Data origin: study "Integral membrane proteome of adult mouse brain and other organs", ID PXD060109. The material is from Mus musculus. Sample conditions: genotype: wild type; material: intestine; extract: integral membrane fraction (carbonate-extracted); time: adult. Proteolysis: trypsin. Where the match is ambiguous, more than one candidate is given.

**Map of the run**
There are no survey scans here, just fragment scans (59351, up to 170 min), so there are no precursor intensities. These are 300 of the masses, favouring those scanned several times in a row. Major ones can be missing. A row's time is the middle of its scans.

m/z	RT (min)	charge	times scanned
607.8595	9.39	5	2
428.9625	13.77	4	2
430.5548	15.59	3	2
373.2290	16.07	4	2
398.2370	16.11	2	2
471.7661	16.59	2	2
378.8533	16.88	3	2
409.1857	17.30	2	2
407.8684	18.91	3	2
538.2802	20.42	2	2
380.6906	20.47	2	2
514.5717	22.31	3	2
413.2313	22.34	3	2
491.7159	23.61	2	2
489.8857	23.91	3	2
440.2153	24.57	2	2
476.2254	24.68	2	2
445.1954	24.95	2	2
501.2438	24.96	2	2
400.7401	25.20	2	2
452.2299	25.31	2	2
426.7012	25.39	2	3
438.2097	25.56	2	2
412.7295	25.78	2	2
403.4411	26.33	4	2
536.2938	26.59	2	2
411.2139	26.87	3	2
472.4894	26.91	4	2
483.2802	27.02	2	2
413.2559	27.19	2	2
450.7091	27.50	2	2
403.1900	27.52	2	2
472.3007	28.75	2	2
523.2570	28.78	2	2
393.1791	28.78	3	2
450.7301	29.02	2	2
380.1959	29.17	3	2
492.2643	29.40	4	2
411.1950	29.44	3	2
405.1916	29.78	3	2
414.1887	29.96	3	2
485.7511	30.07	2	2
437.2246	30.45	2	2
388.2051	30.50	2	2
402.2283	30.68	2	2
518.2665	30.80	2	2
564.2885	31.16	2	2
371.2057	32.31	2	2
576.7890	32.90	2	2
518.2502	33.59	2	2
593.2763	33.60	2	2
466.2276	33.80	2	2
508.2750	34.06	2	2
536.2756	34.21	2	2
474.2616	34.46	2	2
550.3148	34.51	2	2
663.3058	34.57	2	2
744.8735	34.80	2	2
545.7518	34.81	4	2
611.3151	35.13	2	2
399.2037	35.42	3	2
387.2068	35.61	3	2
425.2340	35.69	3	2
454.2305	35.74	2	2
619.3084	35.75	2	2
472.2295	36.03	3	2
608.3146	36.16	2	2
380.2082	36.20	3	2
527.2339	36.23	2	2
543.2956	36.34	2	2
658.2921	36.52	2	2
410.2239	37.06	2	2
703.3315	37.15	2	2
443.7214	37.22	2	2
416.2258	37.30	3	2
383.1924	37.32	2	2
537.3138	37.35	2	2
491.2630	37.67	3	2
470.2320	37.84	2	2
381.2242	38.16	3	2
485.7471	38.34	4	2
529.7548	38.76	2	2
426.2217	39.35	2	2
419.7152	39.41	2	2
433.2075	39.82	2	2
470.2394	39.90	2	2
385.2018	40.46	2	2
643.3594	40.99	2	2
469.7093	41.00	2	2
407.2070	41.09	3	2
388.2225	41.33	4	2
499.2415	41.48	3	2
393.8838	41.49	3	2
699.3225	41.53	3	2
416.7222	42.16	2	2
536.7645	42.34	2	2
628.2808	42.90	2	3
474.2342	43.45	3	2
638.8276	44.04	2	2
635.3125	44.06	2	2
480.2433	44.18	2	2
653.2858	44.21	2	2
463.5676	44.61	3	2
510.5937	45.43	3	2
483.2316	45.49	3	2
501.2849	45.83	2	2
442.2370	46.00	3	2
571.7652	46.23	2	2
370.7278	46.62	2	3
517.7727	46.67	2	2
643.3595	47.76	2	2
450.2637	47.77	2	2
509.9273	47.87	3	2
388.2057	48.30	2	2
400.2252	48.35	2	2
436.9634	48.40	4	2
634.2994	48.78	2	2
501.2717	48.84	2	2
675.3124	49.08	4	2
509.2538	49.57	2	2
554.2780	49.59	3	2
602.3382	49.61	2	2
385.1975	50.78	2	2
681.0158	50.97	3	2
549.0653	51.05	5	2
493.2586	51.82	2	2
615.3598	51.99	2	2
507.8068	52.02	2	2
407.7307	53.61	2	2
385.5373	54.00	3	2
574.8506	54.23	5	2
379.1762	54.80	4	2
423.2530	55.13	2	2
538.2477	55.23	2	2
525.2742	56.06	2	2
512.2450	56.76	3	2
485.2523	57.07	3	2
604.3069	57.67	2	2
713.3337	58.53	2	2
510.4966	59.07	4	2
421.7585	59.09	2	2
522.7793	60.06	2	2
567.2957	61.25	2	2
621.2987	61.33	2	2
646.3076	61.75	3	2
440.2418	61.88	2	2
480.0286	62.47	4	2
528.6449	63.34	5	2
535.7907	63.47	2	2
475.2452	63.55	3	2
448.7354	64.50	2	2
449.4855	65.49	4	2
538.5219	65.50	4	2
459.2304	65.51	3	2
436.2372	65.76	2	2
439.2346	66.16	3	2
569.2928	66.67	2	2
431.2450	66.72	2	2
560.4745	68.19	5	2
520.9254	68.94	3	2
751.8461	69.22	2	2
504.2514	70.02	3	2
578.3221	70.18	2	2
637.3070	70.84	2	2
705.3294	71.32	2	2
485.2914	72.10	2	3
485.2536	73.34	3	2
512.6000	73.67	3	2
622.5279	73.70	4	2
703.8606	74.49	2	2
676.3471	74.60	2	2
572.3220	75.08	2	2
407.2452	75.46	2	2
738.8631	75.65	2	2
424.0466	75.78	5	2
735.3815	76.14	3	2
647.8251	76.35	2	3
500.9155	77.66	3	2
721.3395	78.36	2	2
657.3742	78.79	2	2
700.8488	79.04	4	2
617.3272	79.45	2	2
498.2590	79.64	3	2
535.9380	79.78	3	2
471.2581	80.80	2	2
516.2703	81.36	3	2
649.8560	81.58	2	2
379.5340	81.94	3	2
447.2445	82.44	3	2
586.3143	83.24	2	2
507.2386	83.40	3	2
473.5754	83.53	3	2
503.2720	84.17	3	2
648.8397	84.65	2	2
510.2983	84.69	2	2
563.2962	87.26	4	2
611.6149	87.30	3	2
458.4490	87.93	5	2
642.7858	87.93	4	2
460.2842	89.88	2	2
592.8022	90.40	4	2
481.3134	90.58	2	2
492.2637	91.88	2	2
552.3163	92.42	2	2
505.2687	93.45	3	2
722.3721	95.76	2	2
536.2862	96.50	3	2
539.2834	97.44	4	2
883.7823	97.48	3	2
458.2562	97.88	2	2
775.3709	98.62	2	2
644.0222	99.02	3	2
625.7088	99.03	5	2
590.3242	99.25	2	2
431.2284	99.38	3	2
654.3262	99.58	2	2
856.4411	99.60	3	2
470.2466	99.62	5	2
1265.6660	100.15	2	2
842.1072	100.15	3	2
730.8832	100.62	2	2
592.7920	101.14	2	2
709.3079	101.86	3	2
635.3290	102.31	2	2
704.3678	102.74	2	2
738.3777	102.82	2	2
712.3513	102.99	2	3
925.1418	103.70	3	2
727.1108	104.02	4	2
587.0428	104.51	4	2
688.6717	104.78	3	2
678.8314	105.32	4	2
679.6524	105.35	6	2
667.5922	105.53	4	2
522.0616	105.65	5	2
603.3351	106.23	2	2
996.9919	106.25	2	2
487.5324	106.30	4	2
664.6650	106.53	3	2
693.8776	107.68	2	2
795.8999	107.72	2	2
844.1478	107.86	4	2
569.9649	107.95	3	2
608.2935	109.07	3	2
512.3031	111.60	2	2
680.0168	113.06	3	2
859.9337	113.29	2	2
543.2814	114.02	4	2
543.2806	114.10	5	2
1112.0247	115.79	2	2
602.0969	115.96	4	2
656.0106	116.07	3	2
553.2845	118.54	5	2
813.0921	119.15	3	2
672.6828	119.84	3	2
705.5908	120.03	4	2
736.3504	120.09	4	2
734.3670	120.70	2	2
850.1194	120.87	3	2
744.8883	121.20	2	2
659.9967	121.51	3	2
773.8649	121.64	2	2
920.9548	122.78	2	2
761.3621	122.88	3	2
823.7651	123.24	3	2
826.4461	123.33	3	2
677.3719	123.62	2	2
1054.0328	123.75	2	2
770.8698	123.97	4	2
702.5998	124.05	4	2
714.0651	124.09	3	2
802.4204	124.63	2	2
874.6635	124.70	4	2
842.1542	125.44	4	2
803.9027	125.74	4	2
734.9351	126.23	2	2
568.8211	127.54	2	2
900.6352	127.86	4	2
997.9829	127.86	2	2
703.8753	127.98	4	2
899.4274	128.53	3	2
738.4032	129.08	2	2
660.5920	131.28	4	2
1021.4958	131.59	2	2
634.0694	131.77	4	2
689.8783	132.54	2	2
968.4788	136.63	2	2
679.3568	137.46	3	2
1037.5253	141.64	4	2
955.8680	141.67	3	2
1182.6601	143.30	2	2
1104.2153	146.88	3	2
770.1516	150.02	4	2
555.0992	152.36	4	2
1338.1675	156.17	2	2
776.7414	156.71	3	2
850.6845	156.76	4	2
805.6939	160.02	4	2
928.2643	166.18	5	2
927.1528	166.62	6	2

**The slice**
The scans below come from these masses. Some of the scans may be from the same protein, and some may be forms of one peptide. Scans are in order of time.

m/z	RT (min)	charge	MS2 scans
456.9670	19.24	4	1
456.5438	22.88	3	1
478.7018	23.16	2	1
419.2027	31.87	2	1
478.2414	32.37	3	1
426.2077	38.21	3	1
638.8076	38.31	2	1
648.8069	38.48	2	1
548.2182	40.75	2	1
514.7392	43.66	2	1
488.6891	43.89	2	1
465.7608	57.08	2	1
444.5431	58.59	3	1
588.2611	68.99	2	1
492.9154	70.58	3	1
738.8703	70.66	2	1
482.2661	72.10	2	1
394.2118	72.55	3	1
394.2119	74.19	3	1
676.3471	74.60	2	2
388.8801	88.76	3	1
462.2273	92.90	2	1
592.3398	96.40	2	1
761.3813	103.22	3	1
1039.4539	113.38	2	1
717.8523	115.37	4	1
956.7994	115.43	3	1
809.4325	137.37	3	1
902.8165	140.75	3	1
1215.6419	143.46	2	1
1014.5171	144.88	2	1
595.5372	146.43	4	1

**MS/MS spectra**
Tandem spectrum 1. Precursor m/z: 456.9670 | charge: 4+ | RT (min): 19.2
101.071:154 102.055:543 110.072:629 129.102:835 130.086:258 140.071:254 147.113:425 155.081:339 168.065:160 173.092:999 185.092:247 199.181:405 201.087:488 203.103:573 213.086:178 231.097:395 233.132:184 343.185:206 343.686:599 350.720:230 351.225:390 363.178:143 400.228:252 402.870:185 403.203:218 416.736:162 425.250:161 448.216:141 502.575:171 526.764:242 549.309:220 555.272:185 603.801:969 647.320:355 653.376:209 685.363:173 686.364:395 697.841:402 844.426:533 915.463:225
Fragment assignments: imm Q 101.07, imm E 102.06, imm H 110.07, y1-H2O+ 129.10, y1-NH3+ 130.09, y1+ 147.11, internal-PG 155.08, a2+ 173.09, internal-SP 185.09, b2+ 201.09, internal-ET-CO 203.10, internal-PD 213.09, internal-ET 231.10, internal-PGHA 363.18, y11+++ 402.87, y11+++ iso1 403.20, y9++ 526.76, y10++ 555.27, y11++ 603.80, y12++ 647.32, y13++ 697.84, y7+ 844.43, y8+ 915.46
Possible peptides:
* AETETSPGHAPDRQNSK: 0.99

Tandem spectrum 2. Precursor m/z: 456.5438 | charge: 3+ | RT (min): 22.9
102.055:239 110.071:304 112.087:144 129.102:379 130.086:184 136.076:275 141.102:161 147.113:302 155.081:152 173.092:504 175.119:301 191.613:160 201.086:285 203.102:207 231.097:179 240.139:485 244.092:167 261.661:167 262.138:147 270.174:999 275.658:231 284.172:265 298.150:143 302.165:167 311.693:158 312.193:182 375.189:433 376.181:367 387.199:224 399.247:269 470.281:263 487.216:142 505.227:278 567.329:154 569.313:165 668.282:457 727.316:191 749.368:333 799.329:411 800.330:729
Against scan 1, this peptide measures about 457.23 Da lighter. The peaks in common include that scan's b2+. Shifted by that mass, divided by the ion's charge: that scan's y7+ to 387.20 (y3+ here), y9++ to 298.15 (y5++ here), y11++ to 375.19 (y7++ here).
Fragment assignments: imm E 102.06, imm H 110.07, imm R-NH3 112.09, a2+ 173.09, y1+ 175.12, b2+ 201.09, y5++ 298.15, y7++ 375.19, y3+ 387.20, y7+ 749.37
Possible peptides:
* AETETSPGHAPDR: 0.90
Apparently also in the isolation window: RKNPAMYENDK, charge 3, m/z 455.89; its peaks: y1+ 147.11, y2+ 262.14, y3+ 376.18, b3+ 399.25, y4+ 505.23, y6+ 799.33

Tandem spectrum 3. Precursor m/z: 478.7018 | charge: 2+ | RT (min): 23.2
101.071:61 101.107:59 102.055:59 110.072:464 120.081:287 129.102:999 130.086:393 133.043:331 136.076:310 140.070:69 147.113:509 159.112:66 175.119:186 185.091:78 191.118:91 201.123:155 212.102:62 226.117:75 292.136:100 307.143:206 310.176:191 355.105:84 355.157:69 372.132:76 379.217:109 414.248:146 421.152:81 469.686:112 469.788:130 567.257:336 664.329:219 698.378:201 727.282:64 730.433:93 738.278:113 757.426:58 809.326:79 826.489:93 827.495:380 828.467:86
Fragment assignments: a1+ 101.07, imm K 101.11, y1-H2O+ 129.10, y1-NH3+ 130.09, imm C(cam) 133.04, imm Y 136.08, y1+ 147.11, b2-H2O+ 212.10, y2+ 307.14, b3-H2O+ 372.13, internal-C[Carbamidomethyl]PY 421.15, y4+ 567.26, y5+ 727.28
Possible peptides:
* QTC[Carbamidomethyl]PYC[Carbamidomethyl]K: 0.95

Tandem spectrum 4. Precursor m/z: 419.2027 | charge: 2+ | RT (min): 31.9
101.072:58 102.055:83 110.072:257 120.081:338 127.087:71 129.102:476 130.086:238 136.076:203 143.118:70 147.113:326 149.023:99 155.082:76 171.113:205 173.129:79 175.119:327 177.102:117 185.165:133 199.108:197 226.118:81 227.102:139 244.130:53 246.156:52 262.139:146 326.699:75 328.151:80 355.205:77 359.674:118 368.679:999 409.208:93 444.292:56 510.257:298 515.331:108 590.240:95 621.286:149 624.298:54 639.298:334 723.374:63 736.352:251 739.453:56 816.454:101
Fragment assignments: imm E 102.06, imm F 120.08, y1-H2O+ 129.10, y1-NH3+ 130.09, y1+ 147.11, a2+ 171.11, b2+ 199.11, internal-PE 227.10, y2-H2O+ 244.13, y2+ 262.14, b3+ 328.15, y6-H2O++ 359.67, y6++ 368.68, y3+ 409.21, y4+ 510.26, y5-H2O+ 621.29, y5+ 639.30, y6+ 736.35
Possible peptides:
* TPETFDK: 0.99

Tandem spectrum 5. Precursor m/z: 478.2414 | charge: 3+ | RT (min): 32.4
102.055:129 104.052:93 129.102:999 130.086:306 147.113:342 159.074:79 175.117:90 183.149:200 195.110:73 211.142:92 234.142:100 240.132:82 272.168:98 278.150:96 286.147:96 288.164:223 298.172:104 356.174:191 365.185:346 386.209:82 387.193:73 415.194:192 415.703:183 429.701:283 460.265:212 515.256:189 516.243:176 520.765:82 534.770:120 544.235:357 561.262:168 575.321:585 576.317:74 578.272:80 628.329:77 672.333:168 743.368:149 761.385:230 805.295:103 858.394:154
Fragment assignments: imm E 102.06, imm M 104.05, y1-H2O+ 129.10, y1-NH3+ 130.09, y1+ 147.11, internal-PI-CO 183.15, internal-PI 211.14, y2+ 278.15, b2+ 286.15, y5++ 288.16, b6-H2O++ 356.17, y3+ 365.19, b3+ 415.19, b7++ 429.70, a4+ 516.24, b9++ 534.77, b4+ 544.24, y5+ 575.32, b5+ 672.33, y7-H2O+ 743.37, y7+ 761.39, b7+ 858.39
Possible peptides:
* REEEKGEPISMK: 0.99

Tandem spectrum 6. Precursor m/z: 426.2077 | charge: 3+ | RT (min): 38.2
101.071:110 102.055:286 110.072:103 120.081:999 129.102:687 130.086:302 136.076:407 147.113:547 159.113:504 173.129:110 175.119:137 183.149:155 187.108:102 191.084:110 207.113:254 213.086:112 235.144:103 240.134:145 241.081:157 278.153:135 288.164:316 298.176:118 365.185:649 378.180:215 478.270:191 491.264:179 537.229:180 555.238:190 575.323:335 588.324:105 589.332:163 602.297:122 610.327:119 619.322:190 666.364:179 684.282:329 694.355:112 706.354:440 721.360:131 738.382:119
Relative to scan 5, the neutral mass is about 156.10 Da lighter. Recurring here: that scan's y1+, y2+, y3+, y5+ and y5++.
Fragment assignments: a1+ 102.06, y1-H2O+ 129.10, y1-NH3+ 130.09, y1+ 147.11, b2-H2O+ 241.08, y2+ 278.15, y5++ 288.16, internal-PIS 298.18, y3+ 365.19, y4+ 478.27, b5-H2O+ 555.24, y5+ 575.32, b6-H2O+ 684.28
Possible peptides:
* EEEKGEPISMK: 0.99

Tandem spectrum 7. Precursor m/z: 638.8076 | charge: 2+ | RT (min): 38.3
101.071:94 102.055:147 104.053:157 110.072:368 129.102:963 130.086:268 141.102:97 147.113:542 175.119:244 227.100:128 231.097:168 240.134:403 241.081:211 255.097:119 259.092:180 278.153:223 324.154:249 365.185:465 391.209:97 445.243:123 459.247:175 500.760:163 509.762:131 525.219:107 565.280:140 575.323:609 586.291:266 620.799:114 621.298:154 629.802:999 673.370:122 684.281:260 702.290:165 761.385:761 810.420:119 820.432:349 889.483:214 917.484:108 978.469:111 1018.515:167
Same neutral mass as scan 6, in a different charge state and at about the same time. Shared peaks include scan 6's y1+, y2+, y3+ and y5+.
Fragment assignments: a1+ 102.06, imm M 104.05, y1-H2O+ 129.10, y1-NH3+ 130.09, y1+ 147.11, internal-EP 227.10, a2+ 231.10, b2-H2O+ 241.08, b2+ 259.09, y2+ 278.15, y3+ 365.19, y8++ 445.24, y9-H2O++ 500.76, y9++ 509.76, y10-H2O++ 565.28, y5+ 575.32, parent-H2O++ 629.80, b6-H2O+ 684.28, b6+ 702.29, y7+ 761.39, y8+ 889.48, y9+ 1018.52
Possible peptides:
* EEEKGEPISMK: 0.99

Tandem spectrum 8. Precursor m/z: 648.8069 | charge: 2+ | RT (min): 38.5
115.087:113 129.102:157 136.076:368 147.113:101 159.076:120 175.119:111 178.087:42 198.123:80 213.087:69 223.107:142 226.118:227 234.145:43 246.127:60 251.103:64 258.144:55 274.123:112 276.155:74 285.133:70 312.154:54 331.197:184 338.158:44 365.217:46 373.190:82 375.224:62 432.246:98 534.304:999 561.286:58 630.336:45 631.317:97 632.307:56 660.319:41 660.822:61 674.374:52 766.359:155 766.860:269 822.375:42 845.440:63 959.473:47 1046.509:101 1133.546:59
Fragment assignments: y1-H2O+ 129.10, imm Y 136.08, y1+ 147.11, a2+ 223.11, y2+ 234.15, b2+ 251.10, y3+ 331.20, y4+ 432.25, y5+ 561.29, y6+ 674.37, y8+ 845.44, y9+ 959.47, y10+ 1046.51, y11+ 1133.55
Possible peptides:
* YSSNGNLETPSK: 0.99

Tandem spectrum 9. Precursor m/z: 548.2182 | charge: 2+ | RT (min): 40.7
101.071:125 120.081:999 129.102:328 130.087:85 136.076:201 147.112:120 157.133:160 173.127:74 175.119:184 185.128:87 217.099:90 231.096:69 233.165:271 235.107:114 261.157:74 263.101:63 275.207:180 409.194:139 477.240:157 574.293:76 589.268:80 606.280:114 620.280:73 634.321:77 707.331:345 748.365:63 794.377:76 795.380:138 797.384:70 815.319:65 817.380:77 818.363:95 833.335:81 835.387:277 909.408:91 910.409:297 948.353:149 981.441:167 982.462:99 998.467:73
Fragment assignments: imm F 120.08, y1-H2O+ 129.10, y1-NH3+ 130.09, imm Y 136.08, y1+ 147.11, a2+ 235.11, b2+ 263.10, y2+ 275.21, y4+ 589.27, y6-H2O+ 815.32, y6+ 833.34, y7+ 948.35
Possible peptides:
* FDEDC[Trioxidation]YKK: 0.85
* none of these: 0.15

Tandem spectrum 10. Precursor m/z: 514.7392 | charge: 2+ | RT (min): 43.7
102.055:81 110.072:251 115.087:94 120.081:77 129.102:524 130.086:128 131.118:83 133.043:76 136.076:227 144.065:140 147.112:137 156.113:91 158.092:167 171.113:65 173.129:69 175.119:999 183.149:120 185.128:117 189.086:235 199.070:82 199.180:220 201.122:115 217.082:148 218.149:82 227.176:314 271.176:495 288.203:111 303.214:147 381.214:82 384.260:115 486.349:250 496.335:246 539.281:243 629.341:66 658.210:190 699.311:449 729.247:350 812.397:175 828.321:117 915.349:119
Fragment assignments: y1-H2O+ 129.10, y1-NH3+ 130.09, imm C(cam) 133.04, imm Y 136.08, y1+ 147.11, a2+ 189.09, b2-H2O+ 199.07, y2-NH3+ 201.12, b2+ 217.08, y2+ 218.15, y3+ 381.21, y5+ 539.28, y6+ 699.31, y7+ 812.40
Possible peptides:
* DTLC[Carbamidomethyl]GTYAK: 0.99

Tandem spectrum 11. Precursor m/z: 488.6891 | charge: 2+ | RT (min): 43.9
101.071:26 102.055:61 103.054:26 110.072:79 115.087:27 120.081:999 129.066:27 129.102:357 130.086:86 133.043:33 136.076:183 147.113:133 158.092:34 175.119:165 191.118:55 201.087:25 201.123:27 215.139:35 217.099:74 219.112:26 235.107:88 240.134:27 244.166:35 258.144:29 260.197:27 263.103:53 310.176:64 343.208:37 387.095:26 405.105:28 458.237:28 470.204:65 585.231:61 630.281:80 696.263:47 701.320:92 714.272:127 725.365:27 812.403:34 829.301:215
Against scan 9, the neutral mass is about 119.06 Da lighter. Shared peaks include scan 9's b2+ and y1+. Shifted by that mass: scan 9's y4+ to 470.20 (y3+ here), y6+ to 714.27 (y5+ here), y7+ to 829.30 (y6+ here).
Fragment assignments: imm E 102.06, imm F 120.08, y1-H2O+ 129.10, y1-NH3+ 130.09, imm C(cam) 133.04, imm Y 136.08, y1+ 147.11, a2+ 235.11, b2+ 263.10, y2+ 310.18, internal-EDC[Carbamidomethyl]-H2O 387.10, internal-EDC[Carbamidomethyl] 405.11, y3+ 470.20, y4+ 585.23, y5-H2O+ 696.26, y5+ 714.27, y6+ 829.30
Possible peptides:
* FDEDC[Carbamidomethyl]YK: 0.99

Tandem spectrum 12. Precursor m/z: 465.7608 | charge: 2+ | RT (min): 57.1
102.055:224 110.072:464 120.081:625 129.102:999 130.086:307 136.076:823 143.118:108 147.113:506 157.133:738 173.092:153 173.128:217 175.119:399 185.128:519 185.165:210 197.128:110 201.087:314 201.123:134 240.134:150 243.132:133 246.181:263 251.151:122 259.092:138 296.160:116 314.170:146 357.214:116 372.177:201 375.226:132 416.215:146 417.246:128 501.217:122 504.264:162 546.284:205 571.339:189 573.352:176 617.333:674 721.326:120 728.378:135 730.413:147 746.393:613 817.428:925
Fragment assignments: imm E 102.06, y1-H2O+ 129.10, y1-NH3+ 130.09, y1+ 147.11, a2+ 157.13, b2+ 185.13, y2+ 246.18, b3-H2O+ 296.16, b3+ 314.17, y3-H2O+ 357.21, internal-EIE 372.18, y3+ 375.23, internal-EIET[Formyl] 501.22, y4+ 504.26, y6-H2O+ 728.38, y6+ 746.39, y7+ 817.43
Possible peptides:
* IAEIET[Formyl]VK: 0.90

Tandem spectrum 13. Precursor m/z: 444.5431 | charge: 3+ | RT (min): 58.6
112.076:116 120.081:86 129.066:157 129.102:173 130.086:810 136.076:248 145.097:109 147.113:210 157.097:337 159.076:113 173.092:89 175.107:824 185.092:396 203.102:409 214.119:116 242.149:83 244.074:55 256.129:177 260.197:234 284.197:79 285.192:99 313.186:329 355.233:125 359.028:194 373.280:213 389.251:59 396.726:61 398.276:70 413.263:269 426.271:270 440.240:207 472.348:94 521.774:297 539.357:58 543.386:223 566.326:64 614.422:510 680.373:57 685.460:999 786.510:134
Fragment assignments: imm F 120.08, imm Y 136.08, y6++ 396.73, y7++ 440.24, y8++ 521.77
Possible peptides:
* EC[Carbamidomethyl]YSVFTNRR: 0.70
* none of these: 0.30
Apparently also in the isolation window: TTAAAVILK, charge 2, m/z 444.28; its peaks: y1+ 147.11, b2+ 203.10, y2+ 260.20, y3+ 373.28, y4+ 472.35, y5+ 543.39, y6+ 614.42, y7+ 685.46, y8+ 786.51

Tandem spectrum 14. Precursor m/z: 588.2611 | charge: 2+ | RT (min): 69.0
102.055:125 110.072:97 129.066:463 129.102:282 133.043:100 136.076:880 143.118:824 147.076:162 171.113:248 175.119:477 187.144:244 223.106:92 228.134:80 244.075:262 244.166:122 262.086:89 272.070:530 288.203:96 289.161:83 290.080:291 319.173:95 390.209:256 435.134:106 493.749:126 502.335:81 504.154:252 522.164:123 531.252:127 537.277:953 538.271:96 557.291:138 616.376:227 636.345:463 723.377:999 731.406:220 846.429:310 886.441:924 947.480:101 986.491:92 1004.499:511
Fragment assignments: a1+ 102.06, imm C(cam) 133.04, imm Y 136.08, y1+ 175.12, a2+ 262.09, b2-H2O+ 272.07, y2+ 289.16, b2+ 290.08, y3+ 390.21, b3-H2O+ 435.13, b4-H2O+ 522.16, y4+ 537.28, y5+ 636.35, y6+ 723.38, y7+ 886.44
Possible peptides:
* EC[Carbamidomethyl]YSVFTNR: 0.99
Apparently also in the isolation window: GLGTDDNTLIR, charge 2, m/z 587.81; its peaks: b2+ 171.11, b3+ 228.13, y2+ 288.20, y4+ 502.34, y5+ 616.38, y6+ 731.41, y7+ 846.43, y8+ 947.48, y9+ 1004.50

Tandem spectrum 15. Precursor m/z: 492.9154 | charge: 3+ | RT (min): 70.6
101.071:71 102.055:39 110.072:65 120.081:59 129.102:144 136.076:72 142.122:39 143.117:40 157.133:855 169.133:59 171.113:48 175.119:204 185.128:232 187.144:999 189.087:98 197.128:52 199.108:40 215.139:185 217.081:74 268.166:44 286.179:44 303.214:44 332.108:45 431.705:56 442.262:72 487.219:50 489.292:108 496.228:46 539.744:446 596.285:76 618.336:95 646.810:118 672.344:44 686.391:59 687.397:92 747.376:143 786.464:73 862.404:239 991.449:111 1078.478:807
Fragment assignments: imm E 102.06, a2+ 157.13, y1+ 175.12, b2+ 185.13, internal-IT-CO 187.14, internal-SE-CO 189.09, internal-IT-H2O 197.13, internal-IT 215.14, internal-SE 217.08, b3-H2O+ 268.17, b3+ 286.18, y2+ 303.21, internal-SED 332.11, y6++ 431.71, y7-H2O++ 487.22, y3+ 489.29, y7++ 496.23, y8++ 539.74, y9++ 596.29, y4+ 618.34, y10++ 646.81, y5+ 747.38, y6+ 862.40, y7+ 991.45, y8+ 1078.48
Possible peptides:
* AITISEDEEWKR: 0.99

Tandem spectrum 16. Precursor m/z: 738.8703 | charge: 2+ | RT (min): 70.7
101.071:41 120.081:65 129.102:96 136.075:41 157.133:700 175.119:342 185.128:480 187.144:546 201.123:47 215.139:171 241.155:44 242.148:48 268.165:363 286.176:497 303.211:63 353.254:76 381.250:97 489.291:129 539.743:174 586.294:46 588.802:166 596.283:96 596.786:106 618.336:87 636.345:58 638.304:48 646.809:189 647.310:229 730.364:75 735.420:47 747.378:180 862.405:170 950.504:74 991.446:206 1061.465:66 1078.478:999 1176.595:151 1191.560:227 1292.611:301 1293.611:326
The same neutral mass as scan 15, in a different charge state and at about the same time. Recurring here: scan 15's y4+, y5+, y6+, y7+, y8+, y8++, y9++ and y10++.
Fragment assignments: a2+ 157.13, y1+ 175.12, b2+ 185.13, internal-IT-CO 187.14, internal-IS 201.12, internal-IT 215.14, b3-H2O+ 268.17, b3+ 286.18, y2+ 303.21, b4-H2O+ 381.25, y3+ 489.29, y8++ 539.74, y9++ 596.28, y9++ iso1 596.79, y4+ 618.34, y10++ 646.81, y10++ iso1 647.31, b7+ 730.36, y5+ 747.38, y6+ 862.41, y7+ 991.45, y8+ 1078.48, y9+ 1191.56, y10+ 1292.61, y10+ iso1 1293.61
Possible peptides:
* AITISEDEEWKR: 0.99

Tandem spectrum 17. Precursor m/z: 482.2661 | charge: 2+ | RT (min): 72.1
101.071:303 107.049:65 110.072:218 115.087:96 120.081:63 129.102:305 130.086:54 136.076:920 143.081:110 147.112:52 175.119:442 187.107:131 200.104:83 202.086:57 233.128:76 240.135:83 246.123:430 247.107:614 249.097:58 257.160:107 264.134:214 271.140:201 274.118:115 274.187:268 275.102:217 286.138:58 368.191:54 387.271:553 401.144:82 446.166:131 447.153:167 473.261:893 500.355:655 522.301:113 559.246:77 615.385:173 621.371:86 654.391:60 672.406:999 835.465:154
Fragment assignments: a1+ 101.07, imm Y 136.08, y1+ 175.12, y2-NH3+ 257.16, a2+ 264.13, b2-H2O+ 274.12, y2+ 274.19, b2-NH3+ 275.10, internal-GDI 286.14, y3+ 387.27, b4-H2O+ 446.17, b4-NH3+ 447.15, parent-H2O++ 473.26, y4+ 500.36, b5-H2O+ 559.25, y5+ 615.39, y6-H2O+ 654.39, y6+ 672.41, y7+ 835.47
Possible peptides:
* QYGDILVR: 0.99

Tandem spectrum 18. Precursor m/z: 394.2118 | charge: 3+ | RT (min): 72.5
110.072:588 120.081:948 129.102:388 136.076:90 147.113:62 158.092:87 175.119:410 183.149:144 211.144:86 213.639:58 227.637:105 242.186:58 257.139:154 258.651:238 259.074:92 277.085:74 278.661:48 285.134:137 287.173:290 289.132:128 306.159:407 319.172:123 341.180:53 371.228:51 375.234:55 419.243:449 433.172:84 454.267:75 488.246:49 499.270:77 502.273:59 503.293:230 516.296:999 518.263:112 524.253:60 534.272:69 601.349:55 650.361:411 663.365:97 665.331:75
Fragment assignments: imm F 120.08, y1-NH3+ 158.09, y1+ 175.12, internal-PI-CO 183.15, internal-PI 211.14, b2+ 242.19, y4++ 258.65, internal-EM[Oxidation]-H2O 259.07, internal-EM[Oxidation] 277.09, y2-NH3+ 289.13, y2+ 306.16, b3+ 371.23, y3+ 419.24, b4-CH4SO+ 454.27, y4-NH3+ 499.27, y8-CH4SO++ 502.27, y4+ 516.30, b4+ 518.26, y8++ 534.27, y5+ 663.37, b5+ 665.33
Possible peptides:
* LKEM[Oxidation]FPIMR: 0.99

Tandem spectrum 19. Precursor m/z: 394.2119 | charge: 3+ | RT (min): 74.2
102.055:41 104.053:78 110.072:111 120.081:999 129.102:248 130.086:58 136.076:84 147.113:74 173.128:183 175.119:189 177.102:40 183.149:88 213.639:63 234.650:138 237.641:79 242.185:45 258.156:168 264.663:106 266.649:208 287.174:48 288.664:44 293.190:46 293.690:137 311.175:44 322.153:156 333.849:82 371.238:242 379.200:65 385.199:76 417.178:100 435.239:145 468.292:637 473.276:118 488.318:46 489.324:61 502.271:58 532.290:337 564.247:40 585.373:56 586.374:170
Fragment assignments: imm E 102.06, imm M 104.05, imm F 120.08, y1+ 175.12, y4-CH4SO++ 234.65, b2+ 242.19, y2-CH4SO+ 258.16, y4++ 266.65, y2+ 322.15, y3-CH4SO+ 371.24, y3+ 435.24, y4-CH4SO+ 468.29, b4+ 502.27, y4+ 532.29
Possible peptides:
* LKEMFPIM[Oxidation]R: 0.99

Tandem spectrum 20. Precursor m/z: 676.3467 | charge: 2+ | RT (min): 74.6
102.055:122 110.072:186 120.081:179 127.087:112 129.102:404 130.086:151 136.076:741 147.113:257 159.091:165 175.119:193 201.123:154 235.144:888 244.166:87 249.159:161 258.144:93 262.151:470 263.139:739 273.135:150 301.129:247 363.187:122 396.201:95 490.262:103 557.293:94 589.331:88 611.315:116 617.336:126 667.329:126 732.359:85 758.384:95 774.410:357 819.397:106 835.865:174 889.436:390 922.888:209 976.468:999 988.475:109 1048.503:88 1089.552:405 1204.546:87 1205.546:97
Fragment assignments: imm Y 136.08, y1+ 175.12, internal-IS 201.12, a2+ 235.14, y2+ 262.15, b2+ 263.14, y4+ 490.26, y5+ 589.33, y7+ 774.41, y8+ 889.44, y9+ 976.47, y10+ 1089.55
Possible peptides:
* VYISN[Deamidated]GQVLDSR: 0.99

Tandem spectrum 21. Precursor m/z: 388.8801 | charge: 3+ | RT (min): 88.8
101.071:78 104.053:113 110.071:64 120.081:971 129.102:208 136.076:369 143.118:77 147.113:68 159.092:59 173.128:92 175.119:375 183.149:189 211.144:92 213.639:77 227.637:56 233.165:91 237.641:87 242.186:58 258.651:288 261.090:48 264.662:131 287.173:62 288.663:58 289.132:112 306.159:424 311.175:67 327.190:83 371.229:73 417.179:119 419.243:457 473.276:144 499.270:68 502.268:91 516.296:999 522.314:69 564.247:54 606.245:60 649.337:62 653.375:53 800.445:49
Compared with scan 18, this peptide measures about 16.00 Da lighter. The peaks in common include scan 18's b2+, b3+, y1+, y2+, y3+, y4+ and y4++. Shifted by that mass: that scan's b4+ to 502.27, b5+ to 649.34.
Fragment assignments: imm M 104.05, imm F 120.08, y1+ 175.12, internal-PI-CO 183.15, internal-PI 211.14, b2+ 242.19, y4++ 258.65, internal-EM 261.09, y2-NH3+ 289.13, y2+ 306.16, b3+ 371.23, y3+ 419.24, y4-NH3+ 499.27, b4+ 502.27, y4+ 516.30, b5+ 649.34
Possible peptides:
* LKEMFPIMR: 0.98

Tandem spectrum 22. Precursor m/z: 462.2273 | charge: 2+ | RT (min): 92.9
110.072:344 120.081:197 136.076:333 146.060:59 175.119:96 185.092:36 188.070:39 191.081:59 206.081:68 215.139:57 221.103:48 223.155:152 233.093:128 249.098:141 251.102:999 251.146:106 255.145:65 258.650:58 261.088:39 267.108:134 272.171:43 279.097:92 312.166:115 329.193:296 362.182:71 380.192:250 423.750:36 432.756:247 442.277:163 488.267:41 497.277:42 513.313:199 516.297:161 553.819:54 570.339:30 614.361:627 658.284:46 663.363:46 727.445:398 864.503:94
Against scan 21, the neutral mass is about 241.18 Da lighter. The peaks in common include that scan's y1+, y4+ and y4++. Moved by the same mass: scan 21's b4+ to 261.09 (b2+ here).
Fragment assignments: imm F 120.08, y1+ 175.12, a2+ 233.09, y4++ 258.65, b2+ 261.09, y4+ 516.30, y5+ 663.36
Possible peptides:
* EMFPIMR: 0.90
Apparently also in the isolation window: DYLEHITAIGPR, charge 3, m/z 462.25; its peaks: y2+ 272.17, b2+ 279.10, y3+ 329.19, y4+ 442.28, y5+ 513.31, y6+ 614.36, b5+ 658.28, y7+ 727.45, y8+ 864.50

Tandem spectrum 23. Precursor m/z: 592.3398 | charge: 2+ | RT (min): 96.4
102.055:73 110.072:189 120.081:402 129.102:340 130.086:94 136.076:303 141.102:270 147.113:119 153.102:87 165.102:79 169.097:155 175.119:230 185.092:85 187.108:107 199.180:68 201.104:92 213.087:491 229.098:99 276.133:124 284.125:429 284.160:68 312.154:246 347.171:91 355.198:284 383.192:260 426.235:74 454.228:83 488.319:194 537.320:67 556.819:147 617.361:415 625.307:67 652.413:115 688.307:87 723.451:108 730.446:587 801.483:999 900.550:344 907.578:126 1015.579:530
Fragment assignments: imm E 102.06, a2+ 141.10, b2+ 169.10, y1+ 175.12, internal-PD-CO 185.09, internal-PD 213.09, b3+ 284.13, internal-PDV 312.15, a4+ 355.20, b4+ 383.19, a5+ 426.24, b5+ 454.23, y4+ 488.32, y10++ 556.82, y5+ 617.36, y6+ 730.45, y7+ 801.48, y8+ 900.55, y9+ 1015.58
Possible peptides:
* APDVAIEVLTR: 0.99

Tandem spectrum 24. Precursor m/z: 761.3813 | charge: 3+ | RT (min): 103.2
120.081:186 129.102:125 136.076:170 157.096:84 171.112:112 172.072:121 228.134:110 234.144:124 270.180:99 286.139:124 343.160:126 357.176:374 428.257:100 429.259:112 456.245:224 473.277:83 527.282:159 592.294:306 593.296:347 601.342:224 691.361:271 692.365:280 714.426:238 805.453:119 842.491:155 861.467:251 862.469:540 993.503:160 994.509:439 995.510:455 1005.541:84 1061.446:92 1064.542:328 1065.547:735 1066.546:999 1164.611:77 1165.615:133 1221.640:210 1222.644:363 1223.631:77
Fragment assignments: imm F 120.08, imm Y 136.08, b2+ 172.07, y4+ 473.28, y5+ 601.34, y6+ 714.43, y7+ 842.49, y8+ 1005.54
Possible peptides:
* GNLASVHSYSFNYQIQNLAR: 0.90
Apparently also in the isolation window: ADIGVAMGIVGSDVSK, charge 2, m/z 759.90; its peaks: y2+ 234.14, b4+ 357.18, b5+ 456.25, b6+ 527.28, y6+ 592.29, y7+ 691.36, y9+ 861.47

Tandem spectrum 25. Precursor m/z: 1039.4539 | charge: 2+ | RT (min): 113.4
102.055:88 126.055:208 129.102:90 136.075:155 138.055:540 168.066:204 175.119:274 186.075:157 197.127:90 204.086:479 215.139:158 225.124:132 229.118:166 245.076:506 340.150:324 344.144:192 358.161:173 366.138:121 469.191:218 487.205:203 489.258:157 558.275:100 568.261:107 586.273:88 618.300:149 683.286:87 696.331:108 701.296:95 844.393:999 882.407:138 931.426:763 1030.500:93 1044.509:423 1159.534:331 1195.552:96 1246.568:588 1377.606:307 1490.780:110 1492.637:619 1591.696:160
Fragment assignments: a1+ 102.06, y1+ 175.12, a2+ 215.14, b2-H2O+ 225.12, internal-LD 229.12, internal-DE 245.08, b3-H2O+ 340.15, internal-DEV 344.14, b3+ 358.16, b4-H2O+ 469.19, b4+ 487.21, y3+ 489.26, a5+ 558.28, b5-H2O+ 568.26, b5+ 586.27, y4+ 618.30, b6-H2O+ 683.29, b6+ 701.30, y6+ 844.39, y7+ 931.43, y8+ 1044.51, y9+ 1159.53, y10+ 1246.57, y11+ 1377.61, y12+ 1492.64, y13+ 1591.70
Possible peptides:
* ELDEVDMSDLSPEEQWR: 0.99

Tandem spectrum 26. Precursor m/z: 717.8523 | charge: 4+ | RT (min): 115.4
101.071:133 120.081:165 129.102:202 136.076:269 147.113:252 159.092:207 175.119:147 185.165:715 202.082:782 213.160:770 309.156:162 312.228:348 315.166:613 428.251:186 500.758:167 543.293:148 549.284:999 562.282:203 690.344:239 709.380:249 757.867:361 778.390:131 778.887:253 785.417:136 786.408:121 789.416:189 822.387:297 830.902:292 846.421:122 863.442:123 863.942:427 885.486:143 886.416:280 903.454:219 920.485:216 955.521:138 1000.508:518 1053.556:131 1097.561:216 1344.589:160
Fragment assignments: imm Q 101.07, y1-H2O+ 129.10, imm Y 136.08, y1+ 147.11, imm W 159.09, b2+ 202.08, internal-PPN 309.16, b3+ 315.17, b4+ 428.25, y8++ 500.76, y4-H2O+ 543.29, y9++ 549.28, b9++ 562.28, y5+ 690.34, b12++ 757.87, y6+ 789.42, b13++ 822.39, b14++ 886.42, y7+ 903.45, y8+ 1000.51, y9+ 1097.56
Possible peptides:
* SNILWDKEHIYDEQPPNVEEWVK: 0.99

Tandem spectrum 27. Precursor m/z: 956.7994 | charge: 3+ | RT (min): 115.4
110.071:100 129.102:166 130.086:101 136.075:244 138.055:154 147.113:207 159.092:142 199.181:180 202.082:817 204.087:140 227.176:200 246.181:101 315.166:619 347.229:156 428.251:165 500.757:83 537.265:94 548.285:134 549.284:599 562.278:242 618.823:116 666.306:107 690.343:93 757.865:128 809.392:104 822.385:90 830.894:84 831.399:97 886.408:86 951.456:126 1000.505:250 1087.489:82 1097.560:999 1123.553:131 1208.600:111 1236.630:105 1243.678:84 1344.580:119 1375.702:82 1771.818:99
The same neutral mass as scan 26, at another charge and at about the same time. The peaks in common include that scan's b13++, b14++, y1+, y5+, y8+, y8++, y9+ and y9++.
Fragment assignments: imm H 110.07, y1-H2O+ 129.10, y1-NH3+ 130.09, imm Y 136.08, y1+ 147.11, imm W 159.09, internal-IL-CO 199.18, b2+ 202.08, internal-IL 227.18, y2+ 246.18, b3+ 315.17, b4+ 428.25, y8++ 500.76, internal-PPNVE 537.27, y9++ 549.28, b9++ 562.28, b10++ 618.82, internal-PPNVEE 666.31, y5+ 690.34, b12++ 757.87, b13++ 822.39, b14++ 886.41, y8+ 1000.51, y9+ 1097.56, b9+ 1123.55, y10-NH3+ 1208.60, b10+ 1236.63, b14+ 1771.82
Possible peptides:
* SNILWDKEHIYDEQPPNVEEWVK: 0.99

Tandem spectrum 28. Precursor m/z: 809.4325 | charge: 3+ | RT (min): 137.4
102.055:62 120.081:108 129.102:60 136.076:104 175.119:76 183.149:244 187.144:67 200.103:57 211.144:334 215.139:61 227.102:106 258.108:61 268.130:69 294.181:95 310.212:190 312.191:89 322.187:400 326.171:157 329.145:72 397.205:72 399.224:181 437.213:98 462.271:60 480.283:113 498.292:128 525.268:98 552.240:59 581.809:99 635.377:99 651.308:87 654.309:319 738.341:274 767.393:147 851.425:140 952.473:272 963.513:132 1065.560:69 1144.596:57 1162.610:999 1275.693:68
Fragment assignments: imm E 102.06, imm F 120.08, y1+ 175.12, internal-PL-CO 183.15, internal-LT-CO 187.14, internal-AQ 200.10, internal-PL 211.14, internal-LT 215.14, internal-PE 227.10, internal-QE 258.11, b3-H2O+ 268.13, internal-TPL-H2O 294.18, internal-PLV 310.21, internal-TPL 312.19, y2+ 322.19, internal-VPE 326.17, internal-AQE 329.15, internal-PEVA 397.21, b4+ 399.22, y3+ 437.21, b5-H2O+ 480.28, b5+ 498.29, internal-PEVAQ 525.27, y4+ 552.24, y10++ 581.81, internal-PLVPEV 635.38, y5+ 651.31, internal-PEVAQE 654.31, y6+ 738.34, y7+ 851.43, y8+ 952.47, y9+ 1065.56, y10-H2O+ 1144.60, y10+ 1162.61, y11+ 1275.69
Possible peptides:
* STPLVPEVAQEIPLTLSVDDFR: 0.99

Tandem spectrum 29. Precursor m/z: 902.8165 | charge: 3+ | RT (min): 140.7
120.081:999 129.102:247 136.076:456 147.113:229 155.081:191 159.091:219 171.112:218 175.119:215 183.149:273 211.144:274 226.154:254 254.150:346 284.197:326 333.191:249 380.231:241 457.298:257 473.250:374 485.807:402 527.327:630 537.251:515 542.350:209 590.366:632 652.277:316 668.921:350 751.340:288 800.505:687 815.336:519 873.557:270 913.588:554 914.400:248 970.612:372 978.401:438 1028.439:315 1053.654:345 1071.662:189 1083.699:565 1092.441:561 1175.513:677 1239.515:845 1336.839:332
Fragment assignments: imm F 120.08, y1-H2O+ 129.10, imm Y 136.08, y1+ 147.11, internal-PG 155.08, imm W 159.09, b2+ 171.11, internal-IP-CO 183.15, internal-IP 211.14, internal-PK 226.15, b3+ 284.20, y2+ 333.19, internal-PGPK 380.23, y4-CH4SO+ 473.25, b10++ 485.81, y4+ 537.25, b11++ 542.35, internal-PGPKPL 590.37, y5+ 652.28, b14-H2O++ 668.92, y6-CH4SO+ 751.34, y6+ 815.34, b9+ 873.56, y7-CH4SO+ 914.40, b10+ 970.61, y7+ 978.40, b11+ 1083.70, y8+ 1092.44, y9-CH4SO+ 1175.51, y9+ 1239.52, b14-H2O+ 1336.84
Possible peptides:
* LGIPGPKPLPLLGTIFNYYDGM[Oxidation]WK: 0.99

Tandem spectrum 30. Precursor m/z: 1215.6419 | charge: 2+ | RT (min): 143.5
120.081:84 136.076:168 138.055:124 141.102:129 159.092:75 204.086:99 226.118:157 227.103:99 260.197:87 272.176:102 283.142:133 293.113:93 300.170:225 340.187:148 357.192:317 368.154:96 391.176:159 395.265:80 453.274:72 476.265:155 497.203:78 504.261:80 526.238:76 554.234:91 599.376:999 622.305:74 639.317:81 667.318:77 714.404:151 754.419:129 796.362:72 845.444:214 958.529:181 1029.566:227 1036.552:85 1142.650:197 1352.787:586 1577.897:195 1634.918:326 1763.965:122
Fragment assignments: imm F 120.08, imm Y 136.08, imm W 159.09, internal-PQ 226.12, internal-PE 227.10, y2+ 260.20, a2+ 272.18, internal-GPQ 283.14, internal-YE 293.11, b2+ 300.17, internal-PEI 340.19, b3+ 357.19, internal-WGF 391.18, internal-PILA 395.27, internal-PEII 453.27, a4+ 476.27, internal-GFYE 497.20, b4+ 504.26, y5+ 599.38, b5+ 667.32, y6+ 714.40, b6+ 796.36, y7+ 845.44, y8+ 958.53, y9+ 1029.57, y10+ 1142.65, y12+ 1352.79, y14+ 1577.90, y15+ 1634.92, y16+ 1763.97
Possible peptides:
* IWGFYEGPQPILAIMDPEIIK: 0.99

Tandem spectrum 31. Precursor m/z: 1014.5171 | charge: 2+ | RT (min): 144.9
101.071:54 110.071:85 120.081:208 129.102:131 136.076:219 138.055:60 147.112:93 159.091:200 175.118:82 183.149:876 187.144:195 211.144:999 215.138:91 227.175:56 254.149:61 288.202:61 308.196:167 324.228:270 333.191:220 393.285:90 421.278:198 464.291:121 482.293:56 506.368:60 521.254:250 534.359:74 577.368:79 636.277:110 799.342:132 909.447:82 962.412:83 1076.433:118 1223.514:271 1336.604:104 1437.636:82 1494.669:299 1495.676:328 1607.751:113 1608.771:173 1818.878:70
Fragment assignments: imm F 120.08, y1-H2O+ 129.10, imm Y 136.08, y1+ 147.11, imm W 159.09, a2+ 183.15, internal-TI-CO 187.14, b2+ 211.14, internal-TI 215.14, internal-LL 227.18, b3+ 308.20, internal-LPL 324.23, y2+ 333.19, a4+ 393.29, b4+ 421.28, internal-PLLGT 482.29, a5+ 506.37, y4+ 521.25, b5+ 534.36, y5+ 636.28, y6+ 799.34, y15++ 909.45, y7+ 962.41, y8+ 1076.43, y9+ 1223.51, y10+ 1336.60, y11+ 1437.64, y12+ 1494.67, y12+ iso1 1495.68, y13+ 1607.75
Possible peptides:
* PLPLLGTIFNYYDGMWK: 0.99

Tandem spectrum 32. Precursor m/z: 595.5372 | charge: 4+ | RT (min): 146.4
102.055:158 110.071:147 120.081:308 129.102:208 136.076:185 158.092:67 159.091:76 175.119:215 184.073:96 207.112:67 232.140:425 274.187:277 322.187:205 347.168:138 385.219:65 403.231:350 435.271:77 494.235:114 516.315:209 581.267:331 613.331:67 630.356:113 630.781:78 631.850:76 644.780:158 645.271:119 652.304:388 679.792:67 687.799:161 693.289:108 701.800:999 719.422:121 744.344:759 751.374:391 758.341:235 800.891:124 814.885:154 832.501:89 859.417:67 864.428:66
Fragment assignments: no ion series assigned
Possible peptides: not identified

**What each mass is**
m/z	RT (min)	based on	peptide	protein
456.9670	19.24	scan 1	AETETSPGHAPDRQNSK	Tmem51
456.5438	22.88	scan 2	AETETSPGHAPDR	Tmem51
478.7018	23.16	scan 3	QTC[Carbamidomethyl]PYC[Carbamidomethyl]K	Rnf121
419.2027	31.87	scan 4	TPETFDK	Prg3
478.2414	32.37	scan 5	REEEKGEPISMK	Cyp3a25
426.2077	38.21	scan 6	EEEKGEPISMK	Cyp3a25
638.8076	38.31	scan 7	EEEKGEPISMK	Cyp3a25
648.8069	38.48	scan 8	YSSNGNLETPSK	Ocln
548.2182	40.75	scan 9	FDEDC[Trioxidation]YKK	Cyp3a25
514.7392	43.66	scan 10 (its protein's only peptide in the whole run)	DTLC[Carbamidomethyl]GTYAK	Lhfpl2 (rests on one peptide)
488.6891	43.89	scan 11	FDEDC[Carbamidomethyl]YK	Cyp3a25
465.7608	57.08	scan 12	IAEIET[Formyl]VK	Syne2
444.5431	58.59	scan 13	EC[Carbamidomethyl]YSVFTNRR (uncertain)	Cyp3a25, if the peptide is right
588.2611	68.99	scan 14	EC[Carbamidomethyl]YSVFTNR	Cyp3a25
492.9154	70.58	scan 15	AITISEDEEWKR	Cyp3a25
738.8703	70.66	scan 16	AITISEDEEWKR	Cyp3a25
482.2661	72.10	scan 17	QYGDILVR	Cyp3a25
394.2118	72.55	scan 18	LKEM[Oxidation]FPIMR	Cyp3a25
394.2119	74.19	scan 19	LKEMFPIM[Oxidation]R	Cyp3a25
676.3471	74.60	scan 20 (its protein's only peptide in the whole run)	VYISN[Deamidated]GQVLDSR	Selenok (rests on one peptide)
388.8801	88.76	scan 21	LKEMFPIMR	Cyp3a25
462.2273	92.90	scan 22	EMFPIMR	Cyp3a25
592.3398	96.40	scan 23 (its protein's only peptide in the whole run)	APDVAIEVLTR	Cux1 (rests on one peptide)
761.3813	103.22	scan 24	GNLASVHSYSFNYQIQNLAR	Prg3
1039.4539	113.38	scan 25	ELDEVDMSDLSPEEQWR	Rnf121
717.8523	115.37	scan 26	SNILWDKEHIYDEQPPNVEEWVK	Ocln
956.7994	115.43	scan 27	SNILWDKEHIYDEQPPNVEEWVK	Ocln
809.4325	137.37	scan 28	STPLVPEVAQEIPLTLSVDDFR	Ocln
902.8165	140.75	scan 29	LGIPGPKPLPLLGTIFNYYDGM[Oxidation]WK	Cyp3a25
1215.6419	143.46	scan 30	IWGFYEGPQPILAIMDPEIIK	Cyp3a25
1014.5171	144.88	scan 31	PLPLLGTIFNYYDGMWK	Cyp3a25
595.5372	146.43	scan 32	unlabelled	-

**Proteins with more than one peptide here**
- Scans 1 and 2: 2 peptides of Transmembrane protein 51 (Tmem51, Q99LG1). These scans cover residues 173-189 of its 249 residues.
- Scans 3 and 25: 2 peptides of E3 ubiquitin ligase Rnf121 (Rnf121, Q8R1Z9). These scans cover residues 18-34 and 270-276 of its 327 residues.
- Scans 4 and 24: 2 peptides of Proteoglycan 3 (Prg3, Q9JL95). These scans cover residues 115-121 and 132-151 of its 222 residues.
- Scans 5, 6, 7, 9, 11, 14, 15, 16, 17, 18, 19, 21, 22, 29, 30 and 31: 12 peptides of Cytochrome P450 3A25 (Cyp3a25, O09158). These scans cover residues 36-67, 71-91, 97-105, 117-128, 142-158 and 162-173 of its 503 residues. Scan 13 may belong here too.
- Scans 8, 26, 27 and 28: 3 peptides of Occludin (Ocln, Q61146). These scans cover residues 275-297, 342-363 and 367-378 of its 521 residues.